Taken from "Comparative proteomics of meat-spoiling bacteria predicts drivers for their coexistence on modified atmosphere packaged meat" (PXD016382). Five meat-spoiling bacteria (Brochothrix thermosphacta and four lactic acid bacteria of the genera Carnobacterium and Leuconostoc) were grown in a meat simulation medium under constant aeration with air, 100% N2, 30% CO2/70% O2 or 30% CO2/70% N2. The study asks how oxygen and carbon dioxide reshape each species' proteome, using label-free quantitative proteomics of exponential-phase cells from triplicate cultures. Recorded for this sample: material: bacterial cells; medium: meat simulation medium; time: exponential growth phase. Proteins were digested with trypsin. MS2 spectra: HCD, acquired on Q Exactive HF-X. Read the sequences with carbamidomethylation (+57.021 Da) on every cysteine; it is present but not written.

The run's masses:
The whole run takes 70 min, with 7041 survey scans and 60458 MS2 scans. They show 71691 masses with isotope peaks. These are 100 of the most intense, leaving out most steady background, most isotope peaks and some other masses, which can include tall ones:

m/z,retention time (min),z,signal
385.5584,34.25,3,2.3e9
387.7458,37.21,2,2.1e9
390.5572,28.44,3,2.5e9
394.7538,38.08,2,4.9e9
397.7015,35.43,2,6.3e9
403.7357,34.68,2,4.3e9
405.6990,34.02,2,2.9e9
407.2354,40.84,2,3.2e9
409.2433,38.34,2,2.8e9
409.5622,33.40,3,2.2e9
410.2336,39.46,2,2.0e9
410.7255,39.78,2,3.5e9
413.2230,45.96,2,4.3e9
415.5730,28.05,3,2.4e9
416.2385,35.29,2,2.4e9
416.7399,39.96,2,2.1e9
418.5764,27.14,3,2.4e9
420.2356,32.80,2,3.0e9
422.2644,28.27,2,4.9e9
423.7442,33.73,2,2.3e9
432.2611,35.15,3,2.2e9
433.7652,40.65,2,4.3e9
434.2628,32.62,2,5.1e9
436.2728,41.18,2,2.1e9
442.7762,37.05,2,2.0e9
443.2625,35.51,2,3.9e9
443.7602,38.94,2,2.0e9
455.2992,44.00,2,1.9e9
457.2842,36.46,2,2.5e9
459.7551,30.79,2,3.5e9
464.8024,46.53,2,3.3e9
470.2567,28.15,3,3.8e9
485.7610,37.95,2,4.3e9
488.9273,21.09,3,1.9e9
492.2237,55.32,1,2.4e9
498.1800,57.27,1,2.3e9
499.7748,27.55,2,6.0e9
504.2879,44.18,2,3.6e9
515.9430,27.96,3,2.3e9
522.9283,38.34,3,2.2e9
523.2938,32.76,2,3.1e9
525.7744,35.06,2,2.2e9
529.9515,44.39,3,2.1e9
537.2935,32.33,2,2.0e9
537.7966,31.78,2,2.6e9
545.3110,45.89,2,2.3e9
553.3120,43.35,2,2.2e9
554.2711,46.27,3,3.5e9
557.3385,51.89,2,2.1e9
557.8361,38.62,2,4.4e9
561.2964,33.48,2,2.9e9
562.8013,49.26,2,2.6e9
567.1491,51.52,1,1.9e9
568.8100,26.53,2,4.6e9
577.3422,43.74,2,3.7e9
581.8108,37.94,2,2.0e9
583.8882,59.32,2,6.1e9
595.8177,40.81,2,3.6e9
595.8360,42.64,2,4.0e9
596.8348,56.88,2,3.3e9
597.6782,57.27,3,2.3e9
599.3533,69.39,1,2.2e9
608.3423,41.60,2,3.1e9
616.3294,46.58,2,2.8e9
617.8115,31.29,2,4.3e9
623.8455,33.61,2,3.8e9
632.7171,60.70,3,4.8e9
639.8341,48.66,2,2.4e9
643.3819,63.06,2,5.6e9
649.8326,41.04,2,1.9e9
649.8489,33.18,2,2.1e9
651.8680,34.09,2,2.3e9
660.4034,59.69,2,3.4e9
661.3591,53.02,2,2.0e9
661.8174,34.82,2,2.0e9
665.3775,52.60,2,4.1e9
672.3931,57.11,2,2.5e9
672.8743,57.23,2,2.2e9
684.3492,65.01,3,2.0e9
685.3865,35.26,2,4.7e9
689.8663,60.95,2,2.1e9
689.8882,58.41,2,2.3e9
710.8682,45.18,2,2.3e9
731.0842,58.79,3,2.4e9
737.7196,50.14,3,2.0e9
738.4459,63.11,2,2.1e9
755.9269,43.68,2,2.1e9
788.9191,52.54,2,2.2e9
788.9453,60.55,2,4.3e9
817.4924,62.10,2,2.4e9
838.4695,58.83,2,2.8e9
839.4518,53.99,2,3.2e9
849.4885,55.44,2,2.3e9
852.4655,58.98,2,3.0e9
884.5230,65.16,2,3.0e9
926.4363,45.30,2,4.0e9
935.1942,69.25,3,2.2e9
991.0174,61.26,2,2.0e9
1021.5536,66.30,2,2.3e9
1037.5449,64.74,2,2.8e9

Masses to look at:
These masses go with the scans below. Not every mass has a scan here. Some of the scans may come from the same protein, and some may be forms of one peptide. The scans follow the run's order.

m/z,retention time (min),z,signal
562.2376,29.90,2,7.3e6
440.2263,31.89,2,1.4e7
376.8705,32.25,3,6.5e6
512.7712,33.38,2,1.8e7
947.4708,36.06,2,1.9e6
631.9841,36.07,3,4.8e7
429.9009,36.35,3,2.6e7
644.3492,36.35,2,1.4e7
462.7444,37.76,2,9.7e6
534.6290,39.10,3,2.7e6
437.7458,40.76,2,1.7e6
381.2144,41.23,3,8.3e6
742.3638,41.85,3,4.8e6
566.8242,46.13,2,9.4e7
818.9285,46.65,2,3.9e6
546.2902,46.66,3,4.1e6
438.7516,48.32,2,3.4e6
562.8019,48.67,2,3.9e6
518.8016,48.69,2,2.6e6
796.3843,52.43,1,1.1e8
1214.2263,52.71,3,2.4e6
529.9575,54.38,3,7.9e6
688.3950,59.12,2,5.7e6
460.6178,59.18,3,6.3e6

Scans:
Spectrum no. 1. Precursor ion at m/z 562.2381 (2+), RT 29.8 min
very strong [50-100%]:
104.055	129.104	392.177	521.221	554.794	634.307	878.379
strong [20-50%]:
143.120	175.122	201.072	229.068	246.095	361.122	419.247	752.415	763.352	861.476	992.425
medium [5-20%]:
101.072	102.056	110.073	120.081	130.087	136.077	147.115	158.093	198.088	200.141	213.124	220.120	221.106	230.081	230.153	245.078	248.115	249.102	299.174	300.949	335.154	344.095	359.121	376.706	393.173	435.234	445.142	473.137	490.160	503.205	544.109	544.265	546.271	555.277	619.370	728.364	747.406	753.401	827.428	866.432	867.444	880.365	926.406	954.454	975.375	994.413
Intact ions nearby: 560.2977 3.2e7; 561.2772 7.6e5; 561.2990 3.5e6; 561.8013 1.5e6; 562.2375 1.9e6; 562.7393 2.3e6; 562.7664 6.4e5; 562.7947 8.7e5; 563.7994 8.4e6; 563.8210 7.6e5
Putative peptide: MNDEIEGCR - 0.99
Identified fragments: {"521.221": "y4", "104.055": "imm(M)", "878.379": "y7", "634.307": "y5", "392.177": "y3", "992.425": "y8", "175.122": "y1", "763.352": "y6", "246.095": "b2", "361.122": "b3", "229.068": "b2-NH3", "473.137": "b4-NH3", "230.081": "int ND", "344.095": "b3-NH3", "102.056": "imm(E)", "245.078": "int DE", "158.093": "y1-NH3", "503.205": "y4-H2O", "335.154": "y2"}

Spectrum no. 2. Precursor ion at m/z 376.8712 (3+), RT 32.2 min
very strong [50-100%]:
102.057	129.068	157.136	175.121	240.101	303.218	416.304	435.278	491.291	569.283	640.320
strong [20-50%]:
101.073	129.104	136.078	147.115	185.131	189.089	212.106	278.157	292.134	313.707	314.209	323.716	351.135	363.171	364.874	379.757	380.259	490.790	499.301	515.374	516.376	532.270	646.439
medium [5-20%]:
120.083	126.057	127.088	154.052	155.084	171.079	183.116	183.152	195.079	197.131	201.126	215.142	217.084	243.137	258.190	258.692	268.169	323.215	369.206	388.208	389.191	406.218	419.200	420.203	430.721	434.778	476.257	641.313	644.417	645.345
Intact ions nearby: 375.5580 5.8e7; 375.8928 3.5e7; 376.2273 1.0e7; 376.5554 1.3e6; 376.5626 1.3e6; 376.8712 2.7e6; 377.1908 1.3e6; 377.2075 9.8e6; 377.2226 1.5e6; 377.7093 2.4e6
Putative peptide: SEGPILYHGR - 0.60
Identified fragments: {"175.121": "y1", "102.057": "imm(E)", "136.078": "imm(Y)", "189.089": "a2", "532.270": "y4", "645.345": "y5", "217.084": "b2", "369.206": "y3"}

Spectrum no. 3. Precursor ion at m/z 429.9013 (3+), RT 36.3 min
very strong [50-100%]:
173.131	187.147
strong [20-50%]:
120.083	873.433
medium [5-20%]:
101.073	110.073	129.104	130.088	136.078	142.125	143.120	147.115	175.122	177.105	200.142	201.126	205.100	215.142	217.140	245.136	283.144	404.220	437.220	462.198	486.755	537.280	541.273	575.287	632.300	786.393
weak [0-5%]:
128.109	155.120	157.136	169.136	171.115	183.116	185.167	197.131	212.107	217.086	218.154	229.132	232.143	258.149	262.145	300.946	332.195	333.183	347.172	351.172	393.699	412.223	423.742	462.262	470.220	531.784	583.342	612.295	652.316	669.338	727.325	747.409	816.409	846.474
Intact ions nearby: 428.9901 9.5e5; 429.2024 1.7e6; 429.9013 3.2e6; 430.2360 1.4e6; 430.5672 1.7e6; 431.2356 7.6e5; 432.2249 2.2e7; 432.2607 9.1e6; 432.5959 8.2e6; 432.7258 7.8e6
Putative peptide: TITVGFQHAADK - 0.99
Identified fragments: {"187.147": "a2", "173.131": "int TV-CO", "120.083": "imm(F)", "873.433": "y8", "129.104": "y1-H2O", "215.142": "b2", "201.126": "int TV", "437.220": "y8^2", "101.073": "imm(Q)", "147.115": "y1", "177.105": "int GF-CO", "486.755": "y9^2", "205.100": "int GF", "130.088": "y1-NH3", "537.280": "y10^2", "110.073": "imm(H)", "404.220": "y4", "258.149": "int TVG", "669.338": "y6", "747.409": "b7", "652.316": "y6-NH3", "262.145": "y2", "183.116": "int TV-H2O", "816.409": "y7", "470.220": "int GFQH", "333.183": "y3", "197.131": "b2-H2O"}

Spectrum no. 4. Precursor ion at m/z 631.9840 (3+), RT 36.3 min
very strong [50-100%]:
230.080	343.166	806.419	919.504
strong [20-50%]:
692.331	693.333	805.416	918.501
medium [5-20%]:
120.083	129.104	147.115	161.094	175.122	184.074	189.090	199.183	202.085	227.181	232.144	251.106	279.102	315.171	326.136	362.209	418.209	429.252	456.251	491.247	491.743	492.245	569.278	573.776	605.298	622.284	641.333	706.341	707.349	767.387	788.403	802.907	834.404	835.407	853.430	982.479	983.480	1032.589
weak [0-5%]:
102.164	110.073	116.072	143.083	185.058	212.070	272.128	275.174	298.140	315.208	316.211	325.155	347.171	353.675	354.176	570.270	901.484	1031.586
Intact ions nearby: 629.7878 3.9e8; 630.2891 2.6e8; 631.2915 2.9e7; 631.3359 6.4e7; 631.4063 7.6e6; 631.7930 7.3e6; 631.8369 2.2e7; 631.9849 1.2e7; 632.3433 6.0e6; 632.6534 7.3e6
Putative peptide: STTADSHLGHVFPDGPQK - 0.90
Identified fragments: {"343.166": "b4-H2O", "120.083": "imm(F)", "788.403": "y7", "853.430": "y16^2", "429.252": "y4", "641.333": "y6", "802.907": "y15^2", "161.094": "a2", "147.115": "y1", "189.090": "b2", "767.387": "y14^2", "129.104": "y1-H2O", "110.073": "imm(H)", "272.128": "b3-H2O", "275.174": "y2"}
Probably mixed in: NDIILSNESQK, 2+, precursor 630.83. Ions: b2 230.080, y3 362.209, b4 456.251, y5 605.298, y6 692.331, y7 805.416, y8 918.501, y9 1031.586

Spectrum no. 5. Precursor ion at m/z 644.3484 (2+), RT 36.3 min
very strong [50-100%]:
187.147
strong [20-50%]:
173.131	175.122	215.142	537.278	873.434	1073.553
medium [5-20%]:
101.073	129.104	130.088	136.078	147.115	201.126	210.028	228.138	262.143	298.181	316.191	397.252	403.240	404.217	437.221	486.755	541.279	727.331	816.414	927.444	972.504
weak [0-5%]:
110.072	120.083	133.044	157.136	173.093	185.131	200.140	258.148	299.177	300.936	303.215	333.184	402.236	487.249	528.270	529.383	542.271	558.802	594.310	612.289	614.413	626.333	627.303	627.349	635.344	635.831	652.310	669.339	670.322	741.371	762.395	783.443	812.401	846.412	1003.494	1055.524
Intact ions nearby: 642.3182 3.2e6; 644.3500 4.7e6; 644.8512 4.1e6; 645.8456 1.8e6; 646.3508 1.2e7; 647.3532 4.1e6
Same neutral mass as scan 3, at another charge and at about the same time. The peaks in common include that scan's y3, y4, y6, y7, y8, y8^2, y9^2 and y10^2.
Putative peptide: TITVGFQHAADK - 0.99
Identified fragments: {"187.147": "a2", "873.434": "y8", "1073.553": "y10", "215.142": "b2", "537.278": "y10^2", "173.131": "int TV-CO", "298.181": "b3-H2O", "129.104": "y1-H2O", "316.191": "b3", "972.504": "y9", "541.279": "y5", "147.115": "y1", "437.221": "y8^2", "201.126": "int TV", "101.073": "imm(Q)", "486.755": "y9^2", "816.414": "y7", "404.217": "y4", "130.088": "y1-NH3", "397.252": "b4-H2O", "262.143": "y2", "333.184": "y3", "635.831": "precursor-NH3^2", "669.339": "y6", "120.083": "imm(F)", "635.344": "precursor-H2O^2", "258.148": "int TVG", "110.072": "imm(H)", "652.310": "y6-NH3", "528.270": "y10-H2O^2"}

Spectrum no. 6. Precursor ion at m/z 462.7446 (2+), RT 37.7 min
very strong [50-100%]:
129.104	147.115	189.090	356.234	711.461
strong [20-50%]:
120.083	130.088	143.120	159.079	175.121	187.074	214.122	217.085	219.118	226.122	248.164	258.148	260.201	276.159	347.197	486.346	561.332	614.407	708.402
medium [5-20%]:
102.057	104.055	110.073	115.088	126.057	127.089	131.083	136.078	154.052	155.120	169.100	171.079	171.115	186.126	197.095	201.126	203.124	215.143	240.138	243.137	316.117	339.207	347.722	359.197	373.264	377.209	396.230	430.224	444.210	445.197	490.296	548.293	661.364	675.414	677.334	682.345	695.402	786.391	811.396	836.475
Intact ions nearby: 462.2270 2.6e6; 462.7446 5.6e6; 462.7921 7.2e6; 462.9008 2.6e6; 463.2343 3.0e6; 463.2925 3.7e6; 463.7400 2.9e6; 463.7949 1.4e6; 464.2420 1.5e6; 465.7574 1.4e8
Putative peptide: SEFAIETK - 0.99
Identified fragments: {"147.115": "y1", "129.104": "y1-H2O", "189.090": "a2", "708.402": "y6", "120.083": "imm(F)", "217.085": "b2", "130.088": "y1-NH3", "248.164": "y2", "561.332": "y5", "102.057": "imm(E)", "359.197": "y3-H2O", "490.296": "y4", "377.209": "y3"}

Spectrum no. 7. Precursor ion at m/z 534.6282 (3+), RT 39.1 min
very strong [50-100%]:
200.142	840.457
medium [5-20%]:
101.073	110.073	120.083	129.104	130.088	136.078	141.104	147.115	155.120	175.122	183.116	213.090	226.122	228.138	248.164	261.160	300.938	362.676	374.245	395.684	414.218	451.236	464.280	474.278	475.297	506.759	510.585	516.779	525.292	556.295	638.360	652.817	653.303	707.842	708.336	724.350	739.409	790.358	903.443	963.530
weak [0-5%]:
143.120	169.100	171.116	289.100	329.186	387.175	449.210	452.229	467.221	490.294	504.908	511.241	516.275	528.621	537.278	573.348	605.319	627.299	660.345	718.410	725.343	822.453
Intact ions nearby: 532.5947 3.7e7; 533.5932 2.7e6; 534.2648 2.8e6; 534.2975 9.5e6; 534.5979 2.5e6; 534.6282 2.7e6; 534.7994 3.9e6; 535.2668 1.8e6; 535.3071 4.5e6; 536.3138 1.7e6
Putative peptide: RLGHFTDANVLETK as its M+1 isotope - 0.90
Identified fragments: {"120.083": "imm(F)", "110.073": "imm(H)", "464.280": "b4", "129.104": "y1-H2O", "147.115": "y1", "248.164": "y2", "506.759": "b9^2", "130.088": "y1-NH3", "414.218": "b7^2", "556.295": "b10^2", "490.294": "y4", "528.621": "precursor-NH3^3"}

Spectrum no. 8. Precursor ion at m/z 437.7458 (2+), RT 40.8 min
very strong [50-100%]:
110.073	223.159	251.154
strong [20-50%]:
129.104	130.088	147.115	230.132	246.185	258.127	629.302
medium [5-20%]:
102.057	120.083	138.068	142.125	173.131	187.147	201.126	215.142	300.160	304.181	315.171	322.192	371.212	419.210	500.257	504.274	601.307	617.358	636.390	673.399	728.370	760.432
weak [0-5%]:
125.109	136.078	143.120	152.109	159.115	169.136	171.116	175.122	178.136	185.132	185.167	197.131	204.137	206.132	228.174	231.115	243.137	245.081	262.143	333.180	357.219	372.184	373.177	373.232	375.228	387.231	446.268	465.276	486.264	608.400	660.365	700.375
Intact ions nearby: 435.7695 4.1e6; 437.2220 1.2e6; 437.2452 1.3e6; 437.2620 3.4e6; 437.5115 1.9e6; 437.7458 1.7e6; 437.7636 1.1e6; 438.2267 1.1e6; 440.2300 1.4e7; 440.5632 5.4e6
Putative peptide: ALWEEVK - 0.98
Identified fragments: {"629.302": "b5", "147.115": "y1", "129.104": "y1-H2O", "130.088": "y1-NH3", "246.185": "y2", "500.257": "b4", "371.212": "b3", "504.274": "y4", "102.057": "imm(E)", "728.370": "b6", "601.307": "a5", "357.219": "y3-H2O", "228.174": "y2-H2O", "486.264": "y4-H2O", "375.228": "y3", "700.375": "a6", "185.132": "b2"}

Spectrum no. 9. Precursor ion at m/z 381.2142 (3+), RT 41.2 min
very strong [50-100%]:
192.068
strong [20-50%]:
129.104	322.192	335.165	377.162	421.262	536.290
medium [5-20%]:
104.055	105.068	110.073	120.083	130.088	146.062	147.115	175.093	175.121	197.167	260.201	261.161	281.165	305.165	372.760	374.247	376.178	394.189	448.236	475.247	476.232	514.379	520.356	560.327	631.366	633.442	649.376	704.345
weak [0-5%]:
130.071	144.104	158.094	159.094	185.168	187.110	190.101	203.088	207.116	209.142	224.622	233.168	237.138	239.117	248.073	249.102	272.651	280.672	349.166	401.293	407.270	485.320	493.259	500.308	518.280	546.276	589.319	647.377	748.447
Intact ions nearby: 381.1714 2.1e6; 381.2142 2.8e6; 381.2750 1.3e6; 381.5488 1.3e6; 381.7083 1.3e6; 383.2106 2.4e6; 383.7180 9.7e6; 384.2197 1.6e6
Putative peptide: QQHVIDVFR - 0.99
Identified fragments: {"536.290": "y4", "322.192": "y2", "421.262": "y3", "377.162": "b3-NH3", "175.121": "y1", "476.232": "b4-NH3", "120.083": "imm(F)", "649.376": "y5", "376.178": "b3-H2O", "110.073": "imm(H)", "631.366": "y5-H2O", "394.189": "b3", "305.165": "y2-NH3", "704.345": "b6-NH3", "475.247": "b4-H2O", "748.447": "y6", "589.319": "b5-NH3", "493.259": "b4", "239.117": "b2-H2O", "158.094": "y1-NH3", "518.280": "y4-H2O"}

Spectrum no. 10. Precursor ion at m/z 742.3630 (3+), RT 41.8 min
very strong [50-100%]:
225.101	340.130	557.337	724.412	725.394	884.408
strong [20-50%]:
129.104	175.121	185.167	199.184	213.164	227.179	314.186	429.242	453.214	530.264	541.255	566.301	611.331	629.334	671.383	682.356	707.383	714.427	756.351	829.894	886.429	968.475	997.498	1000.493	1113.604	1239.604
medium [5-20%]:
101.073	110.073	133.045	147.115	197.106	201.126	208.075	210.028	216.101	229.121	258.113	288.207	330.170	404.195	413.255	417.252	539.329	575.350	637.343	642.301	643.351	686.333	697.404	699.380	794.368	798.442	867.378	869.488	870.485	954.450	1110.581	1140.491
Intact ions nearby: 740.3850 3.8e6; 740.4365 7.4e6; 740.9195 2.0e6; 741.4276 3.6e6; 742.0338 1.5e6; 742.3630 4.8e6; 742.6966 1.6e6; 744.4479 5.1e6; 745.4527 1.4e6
Putative peptide: SHDLIATDTCLIQNTHNDR as its M+1 isotope - 0.99
Identified fragments: {"225.101": "b2", "884.408": "y7", "340.130": "b3", "453.214": "b4", "756.351": "y6", "997.498": "y8", "175.121": "y1", "566.301": "b5", "829.894": "y14^2", "886.429": "y15^2", "541.255": "y4", "1000.493": "y17^2", "637.343": "b6", "794.368": "y13^2", "1110.581": "y9", "404.195": "y3", "642.301": "y5", "867.378": "y7-NH3", "197.106": "a2", "110.073": "imm(H)", "101.073": "imm(Q)", "133.045": "imm(C(cam))", "686.333": "y11^2"}

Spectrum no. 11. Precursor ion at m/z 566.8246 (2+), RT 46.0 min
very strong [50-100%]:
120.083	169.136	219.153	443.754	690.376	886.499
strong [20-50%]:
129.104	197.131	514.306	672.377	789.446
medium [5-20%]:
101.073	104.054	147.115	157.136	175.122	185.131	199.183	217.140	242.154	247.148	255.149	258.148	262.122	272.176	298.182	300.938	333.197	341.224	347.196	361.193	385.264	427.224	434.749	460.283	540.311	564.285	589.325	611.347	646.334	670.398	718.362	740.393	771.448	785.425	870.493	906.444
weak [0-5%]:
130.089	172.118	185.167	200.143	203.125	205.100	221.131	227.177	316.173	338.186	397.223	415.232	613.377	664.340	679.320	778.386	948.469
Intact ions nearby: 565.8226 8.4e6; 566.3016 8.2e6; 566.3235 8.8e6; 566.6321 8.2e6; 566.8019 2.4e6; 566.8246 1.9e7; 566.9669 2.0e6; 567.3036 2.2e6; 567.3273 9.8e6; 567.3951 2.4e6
Putative peptide: FVPVTELAEK - 0.99
Identified fragments: {"120.083": "imm(F)", "443.754": "y8^2", "219.153": "a2", "886.499": "y8", "690.376": "y6", "169.136": "int VP-CO", "197.131": "int VP", "129.104": "y1-H2O", "789.446": "y7", "247.148": "b2", "434.749": "y8-H2O^2", "147.115": "y1", "460.283": "y4", "427.224": "int PVTE", "540.311": "int PVTEL", "589.325": "y5", "611.347": "int PVTELA", "298.182": "int PVT", "258.148": "y2-H2O", "347.196": "y3", "130.089": "y1-NH3"}
Probably mixed in: AIMVASYHQL, 2+, precursor 566.80. Ions: b2 185.131, b3 316.173, y3 397.223, y6 718.362, y8 948.469

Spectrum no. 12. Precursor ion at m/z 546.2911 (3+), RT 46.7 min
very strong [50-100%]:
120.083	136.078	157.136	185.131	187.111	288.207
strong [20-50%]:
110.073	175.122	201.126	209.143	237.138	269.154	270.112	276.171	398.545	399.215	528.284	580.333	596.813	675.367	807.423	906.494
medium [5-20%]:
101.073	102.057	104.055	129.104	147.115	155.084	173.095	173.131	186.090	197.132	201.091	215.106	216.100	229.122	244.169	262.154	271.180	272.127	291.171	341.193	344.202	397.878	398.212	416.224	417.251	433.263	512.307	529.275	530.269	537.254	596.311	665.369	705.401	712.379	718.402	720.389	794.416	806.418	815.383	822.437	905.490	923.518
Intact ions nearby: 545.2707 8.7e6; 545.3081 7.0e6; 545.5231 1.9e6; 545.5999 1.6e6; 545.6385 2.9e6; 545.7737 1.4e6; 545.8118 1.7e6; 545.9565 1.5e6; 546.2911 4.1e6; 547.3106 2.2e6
Putative peptide: DVNTAAEDLYELRK - 0.40; HVPVFIQEDMVGHK as its M+1 isotope - 0.30
More than one peptide fits the precursor and some of the fragments.
Identified fragments (top candidate): {"136.078": "imm(Y)", "187.111": "a2", "147.115": "y1", "215.106": "b2"}

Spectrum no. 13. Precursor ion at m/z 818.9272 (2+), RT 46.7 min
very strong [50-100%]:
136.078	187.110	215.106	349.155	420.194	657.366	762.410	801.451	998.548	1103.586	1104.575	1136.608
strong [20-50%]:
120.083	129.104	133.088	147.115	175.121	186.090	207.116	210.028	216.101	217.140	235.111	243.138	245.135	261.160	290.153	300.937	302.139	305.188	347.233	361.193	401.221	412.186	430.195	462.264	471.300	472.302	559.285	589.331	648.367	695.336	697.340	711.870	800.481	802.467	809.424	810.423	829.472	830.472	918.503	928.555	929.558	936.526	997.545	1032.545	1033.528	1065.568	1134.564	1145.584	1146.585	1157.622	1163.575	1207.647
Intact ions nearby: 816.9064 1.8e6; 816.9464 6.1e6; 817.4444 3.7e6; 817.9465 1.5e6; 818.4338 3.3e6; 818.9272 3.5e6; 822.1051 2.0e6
Putative peptide: DVNTAAEDLYELRK - 0.90
Identified fragments: {"136.078": "imm(Y)", "1136.608": "y9", "187.110": "a2", "215.106": "b2", "129.104": "y1-H2O", "147.115": "y1", "711.870": "y12^2", "1207.647": "y10", "1065.568": "y8", "430.195": "b4", "412.186": "b4-H2O", "936.526": "y7"}

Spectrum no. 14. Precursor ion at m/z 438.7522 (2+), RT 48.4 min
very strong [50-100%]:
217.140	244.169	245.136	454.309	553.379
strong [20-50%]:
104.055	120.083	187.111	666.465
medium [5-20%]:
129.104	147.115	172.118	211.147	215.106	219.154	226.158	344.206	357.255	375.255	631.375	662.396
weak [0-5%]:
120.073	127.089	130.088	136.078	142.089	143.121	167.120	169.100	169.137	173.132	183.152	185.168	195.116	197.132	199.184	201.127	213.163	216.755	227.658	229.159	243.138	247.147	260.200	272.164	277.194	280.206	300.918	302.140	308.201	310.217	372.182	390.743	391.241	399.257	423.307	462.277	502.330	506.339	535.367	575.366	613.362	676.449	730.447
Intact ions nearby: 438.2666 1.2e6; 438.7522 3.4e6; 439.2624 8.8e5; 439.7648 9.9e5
Putative peptide: DVSLAFPK - 0.99
Identified fragments: {"244.169": "y2", "187.111": "a2", "120.083": "imm(F)", "662.396": "y6", "226.158": "y2-H2O", "129.104": "y1-H2O", "215.106": "b2", "147.115": "y1", "272.164": "int SLA", "391.241": "y3", "462.277": "y4", "130.088": "y1-NH3", "575.366": "y5", "302.140": "b3"}

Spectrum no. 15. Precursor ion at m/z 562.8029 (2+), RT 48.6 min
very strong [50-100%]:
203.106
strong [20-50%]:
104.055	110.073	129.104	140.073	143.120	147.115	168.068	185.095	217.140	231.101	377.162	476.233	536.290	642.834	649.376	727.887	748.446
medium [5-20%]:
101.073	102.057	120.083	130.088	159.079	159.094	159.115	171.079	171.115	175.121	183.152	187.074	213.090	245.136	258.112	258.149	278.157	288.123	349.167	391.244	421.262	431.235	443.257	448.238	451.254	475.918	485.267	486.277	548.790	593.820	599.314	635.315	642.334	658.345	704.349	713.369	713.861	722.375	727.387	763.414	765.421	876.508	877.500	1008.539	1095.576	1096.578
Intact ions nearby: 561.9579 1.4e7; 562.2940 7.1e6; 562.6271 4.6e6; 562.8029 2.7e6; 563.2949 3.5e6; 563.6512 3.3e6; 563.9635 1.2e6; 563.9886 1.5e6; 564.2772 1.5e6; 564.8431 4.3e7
Against scan 9, this peptide measures about 17.03 Da lighter. Shared peaks include scan 9's y1, y3, y4, y5 and y6. Moved by the same mass: scan 9's b3 to 377.162, b4 to 476.233.
Putative peptide: [Gln->pyro-Glu]-QQHVIDVFR - 0.99
Identified fragments: {"377.162": "b3", "649.376": "y5", "748.446": "y6", "110.073": "imm(H)", "536.290": "y4", "476.233": "b4", "443.257": "y7^2", "421.262": "y3", "175.121": "y1", "448.238": "a4", "101.073": "imm(Q)", "349.167": "a3", "704.349": "b6", "120.083": "imm(F)"}
Probably mixed in: TEGISTSMIKEDLMK, 3+, precursor 561.63. Ions: y1 147.115, b2 231.101, y2 278.157, b3 288.123, y3 391.244, y5 635.315, y6 763.414

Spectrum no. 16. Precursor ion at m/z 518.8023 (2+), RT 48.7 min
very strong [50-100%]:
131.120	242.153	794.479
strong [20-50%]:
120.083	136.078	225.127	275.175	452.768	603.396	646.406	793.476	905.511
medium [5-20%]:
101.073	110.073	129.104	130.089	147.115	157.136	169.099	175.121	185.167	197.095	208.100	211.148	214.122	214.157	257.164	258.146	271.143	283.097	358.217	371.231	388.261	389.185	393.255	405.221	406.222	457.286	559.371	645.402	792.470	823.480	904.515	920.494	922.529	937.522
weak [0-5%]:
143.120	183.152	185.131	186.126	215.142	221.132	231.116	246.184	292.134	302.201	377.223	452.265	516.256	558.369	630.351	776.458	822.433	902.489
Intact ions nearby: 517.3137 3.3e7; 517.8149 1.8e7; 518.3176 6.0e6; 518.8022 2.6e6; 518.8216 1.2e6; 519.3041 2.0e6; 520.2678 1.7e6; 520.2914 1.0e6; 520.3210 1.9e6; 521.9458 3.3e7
Putative peptide: VNGYPLFVK - 0.99
Identified fragments: {"603.396": "y5", "120.083": "imm(F)", "136.078": "imm(Y)", "147.115": "y1", "823.480": "y7", "129.104": "y1-H2O", "358.217": "int PLF", "937.522": "y8", "214.122": "b2", "130.089": "y1-NH3", "197.095": "b2-NH3", "271.143": "b3", "393.255": "y3", "457.286": "int PLFV", "920.494": "y8-NH3", "246.184": "y2", "302.201": "y5^2", "186.126": "a2"}
Probably mixed in: LQFSGLIQK, 2+, precursor 517.31. Ions: b2 242.153, y2 275.175, y3 388.261, y5 558.369, y6 645.402, y7 792.470

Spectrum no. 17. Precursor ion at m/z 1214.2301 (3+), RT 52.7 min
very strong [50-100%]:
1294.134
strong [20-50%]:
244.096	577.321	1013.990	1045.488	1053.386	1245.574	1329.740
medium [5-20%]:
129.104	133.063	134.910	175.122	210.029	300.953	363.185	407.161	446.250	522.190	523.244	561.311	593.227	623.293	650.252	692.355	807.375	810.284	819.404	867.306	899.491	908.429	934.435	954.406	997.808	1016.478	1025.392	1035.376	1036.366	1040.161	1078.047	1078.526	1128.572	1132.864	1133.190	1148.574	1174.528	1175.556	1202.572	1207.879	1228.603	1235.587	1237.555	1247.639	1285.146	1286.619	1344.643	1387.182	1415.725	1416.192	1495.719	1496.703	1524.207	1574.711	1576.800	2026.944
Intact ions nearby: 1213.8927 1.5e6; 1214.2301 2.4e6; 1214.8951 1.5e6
Putative peptide: DQYDAGCGWPSFTKPINQTEVAEHTDDTLGMR as its M+1 isotope - 0.99
Identified fragments: {"1294.134": "y23^2", "1013.990": "y18^2", "244.096": "b2", "1053.386": "b9", "577.321": "y5", "1245.574": "y11", "1045.488": "y9", "561.311": "int PSFTK", "1133.190": "y30^3 iso1", "908.429": "y8", "1524.207": "y27^2", "1207.879": "precursor-H2O^3", "867.306": "b8", "692.355": "y6", "522.190": "b4", "175.122": "y1", "1174.528": "y10", "810.284": "b7", "1025.392": "a9", "1175.556": "y31^3", "593.227": "b5", "623.293": "y11^2", "1078.047": "y19^2", "1035.376": "b9-H2O", "1285.146": "y23-H2O^2", "1128.572": "y20^2", "407.161": "b3", "1387.182": "y24^2", "807.375": "y7", "650.252": "b6", "1574.711": "y14", "1132.864": "y30^3", "1495.719": "y26^2", "1036.366": "b9-NH3", "363.185": "y3", "1344.643": "y12", "523.244": "y9^2"}

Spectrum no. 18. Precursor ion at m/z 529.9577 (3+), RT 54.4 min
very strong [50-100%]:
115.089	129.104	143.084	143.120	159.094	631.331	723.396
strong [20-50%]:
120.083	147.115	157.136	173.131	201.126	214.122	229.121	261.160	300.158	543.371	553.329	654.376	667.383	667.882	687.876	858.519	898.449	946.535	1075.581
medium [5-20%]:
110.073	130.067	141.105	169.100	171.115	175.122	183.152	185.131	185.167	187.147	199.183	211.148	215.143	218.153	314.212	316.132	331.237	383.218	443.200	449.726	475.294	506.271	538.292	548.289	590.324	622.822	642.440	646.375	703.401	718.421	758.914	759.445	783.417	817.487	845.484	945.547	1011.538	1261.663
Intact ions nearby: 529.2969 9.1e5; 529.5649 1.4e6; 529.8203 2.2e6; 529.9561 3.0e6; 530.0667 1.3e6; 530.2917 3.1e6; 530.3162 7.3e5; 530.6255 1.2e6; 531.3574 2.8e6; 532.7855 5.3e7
Putative peptide: AAALWEEVKDTLNK - 0.99
Identified fragments: {"115.089": "a2", "143.084": "b2", "631.331": "y10^2", "129.104": "y1-H2O", "159.094": "imm(W)", "723.396": "y12^2", "201.126": "int EV-CO", "214.122": "b3", "157.136": "int AL-CO", "687.876": "y11^2", "946.535": "y8", "1075.581": "y9", "147.115": "y1", "229.121": "int EV", "261.160": "y2", "622.822": "y10-NH3^2", "475.294": "y4", "718.421": "y6", "187.147": "int TL-CO", "590.324": "y5", "185.131": "int AL", "316.132": "int WE", "817.487": "y7", "538.292": "y9^2", "215.143": "int TL", "548.289": "b10-H2O^2", "1261.663": "y10", "758.914": "y13^2"}

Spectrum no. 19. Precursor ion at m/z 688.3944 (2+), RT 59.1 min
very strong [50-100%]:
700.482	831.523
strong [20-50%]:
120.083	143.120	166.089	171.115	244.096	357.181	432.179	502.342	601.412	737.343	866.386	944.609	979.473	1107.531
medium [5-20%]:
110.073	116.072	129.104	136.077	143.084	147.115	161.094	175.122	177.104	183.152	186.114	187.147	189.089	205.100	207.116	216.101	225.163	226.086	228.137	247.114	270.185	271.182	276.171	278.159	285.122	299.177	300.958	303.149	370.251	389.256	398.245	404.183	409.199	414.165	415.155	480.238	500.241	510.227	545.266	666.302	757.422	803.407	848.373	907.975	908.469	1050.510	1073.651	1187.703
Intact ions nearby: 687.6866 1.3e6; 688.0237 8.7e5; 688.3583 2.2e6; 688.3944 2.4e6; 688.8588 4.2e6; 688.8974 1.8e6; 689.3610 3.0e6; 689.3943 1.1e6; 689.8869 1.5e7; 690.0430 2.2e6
Putative peptide: STNELMVVLITR - 0.99
Identified fragments: {"831.523": "y7", "700.482": "y6", "944.609": "y8", "601.412": "y5", "432.179": "b4", "502.342": "y4", "357.181": "int NEL", "1073.651": "y9", "389.256": "y3", "1187.703": "y10", "276.171": "y2", "161.094": "a2", "175.122": "y1", "189.089": "b2", "415.155": "b4-NH3", "414.165": "b4-H2O", "545.266": "b5", "404.183": "a4", "285.122": "b3-H2O"}

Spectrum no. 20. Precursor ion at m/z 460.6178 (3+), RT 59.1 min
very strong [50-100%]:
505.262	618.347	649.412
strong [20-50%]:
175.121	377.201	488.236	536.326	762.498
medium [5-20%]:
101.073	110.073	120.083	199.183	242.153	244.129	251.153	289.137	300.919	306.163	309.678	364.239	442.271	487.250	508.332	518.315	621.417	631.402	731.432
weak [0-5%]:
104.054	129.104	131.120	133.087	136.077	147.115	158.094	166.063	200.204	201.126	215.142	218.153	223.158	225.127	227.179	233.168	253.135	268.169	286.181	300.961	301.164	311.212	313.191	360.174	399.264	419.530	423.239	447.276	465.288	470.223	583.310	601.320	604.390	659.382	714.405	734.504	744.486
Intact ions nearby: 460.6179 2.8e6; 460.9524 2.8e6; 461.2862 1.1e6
Putative peptide: LHLTALLLQAMR - 0.98
Identified fragments: {"505.262": "y4", "649.412": "b6", "618.347": "y5", "377.201": "y3", "536.326": "b5", "762.498": "b7", "175.121": "y1", "488.236": "y4-NH3", "251.153": "b2", "518.315": "b5-H2O", "364.239": "b3", "731.432": "y6", "306.163": "y2", "199.183": "int LL-CO", "487.250": "y4-H2O", "621.417": "a6", "631.402": "b6-H2O", "101.073": "imm(Q)", "242.153": "int LQ", "110.073": "imm(H)", "309.678": "y5^2", "508.332": "a5", "289.137": "y2-NH3", "744.486": "b7-H2O", "734.504": "a7", "601.320": "y5-NH3", "158.094": "y1-NH3", "104.054": "imm(M)", "423.239": "int HLTA", "360.174": "y3-NH3", "399.264": "int LTAL", "465.288": "b4", "227.179": "int LL", "253.135": "y4^2", "447.276": "b4-H2O", "286.181": "int LTA", "714.405": "y6-NH3", "301.164": "y5-NH3^2", "313.191": "int LQA", "215.142": "int LT", "268.169": "int LTA-H2O", "223.158": "a2"}

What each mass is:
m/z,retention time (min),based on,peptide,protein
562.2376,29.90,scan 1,MNDEIEGCR,pstB
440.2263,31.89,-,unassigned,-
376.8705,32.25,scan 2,SEGPILYHGR (uncertain),"pstB, if the peptide is right"
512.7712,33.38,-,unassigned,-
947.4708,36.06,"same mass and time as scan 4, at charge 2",STTADSHLGHVFPDGPQK,msrB
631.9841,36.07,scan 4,STTADSHLGHVFPDGPQK,msrB
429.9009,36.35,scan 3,TITVGFQHAADK,levF
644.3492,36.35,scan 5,TITVGFQHAADK,levF
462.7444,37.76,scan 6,SEFAIETK,pstB
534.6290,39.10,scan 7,RLGHFTDANVLETK as its M+1 isotope,23S rRNA (Uracil(1939)-C(5))-methyltransferase RlmD (A0A1D2LG05)
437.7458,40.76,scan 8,ALWEEVK,pstB
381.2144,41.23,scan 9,QQHVIDVFR,23S rRNA (Uracil(1939)-C(5))-methyltransferase RlmD (A0A1D2LG05)
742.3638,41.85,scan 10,SHDLIATDTCLIQNTHNDR as its M+1 isotope,23S rRNA (Uracil(1939)-C(5))-methyltransferase RlmD (A0A1D2LG05)
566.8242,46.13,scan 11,FVPVTELAEK,msrB
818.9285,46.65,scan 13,DVNTAAEDLYELRK,pstB
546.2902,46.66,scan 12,DVNTAAEDLYELRK (only a guess),"pstB, if the peptide is right"
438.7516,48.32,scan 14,DVSLAFPK,pstB
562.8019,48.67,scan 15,[Gln->pyro-Glu]-QQHVIDVFR,23S rRNA (Uracil(1939)-C(5))-methyltransferase RlmD (A0A1D2LG05)
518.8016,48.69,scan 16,VNGYPLFVK,23S rRNA (Uracil(1939)-C(5))-methyltransferase RlmD (A0A1D2LG05)
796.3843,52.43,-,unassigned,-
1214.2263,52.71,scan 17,DQYDAGCGWPSFTKPINQTEVAEHTDDTLGMR as its M+1 isotope,msrB
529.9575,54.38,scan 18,AAALWEEVKDTLNK,pstB
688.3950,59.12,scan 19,STNELMVVLITR,23S rRNA (Uracil(1939)-C(5))-methyltransferase RlmD (A0A1D2LG05)
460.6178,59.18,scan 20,LHLTALLLQAMR,levF

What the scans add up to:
- Scans 1, 6, 8, 13, 14 and 18: 6 peptides of Phosphate ABC transporter (ATP-binding protein) (pstB, A0A1D2KWM7). These scans cover residues 2-9, 23-30, 54-62, 73-86 and 131-144 of its 252 residues. Scans 2 and 12 may belong here too.
- Scans 3, 5 and 20: 2 peptides of PTS mannose/fructose/sorbose transporter subunit IIC (levF, A0A1D2KXC6). These scans cover residues 115-126 and 139-150 of its 271 residues.
- Scans 4, 11 and 17: 3 peptides of Peptide methionine sulfoxide reductase MsrB (msrB, A0A1D2L049). These scans cover residues 57-88, 94-111 and 126-135 of its 145 residues.
- Scans 7, 9, 10, 15, 16 and 19: 5 peptides of 23S rRNA (Uracil(1939)-C(5))-methyltransferase RlmD (CNY62_10250, A0A1D2LG05). These scans cover residues 30-38, 101-123, 155-173 and 209-220 of its 457 residues.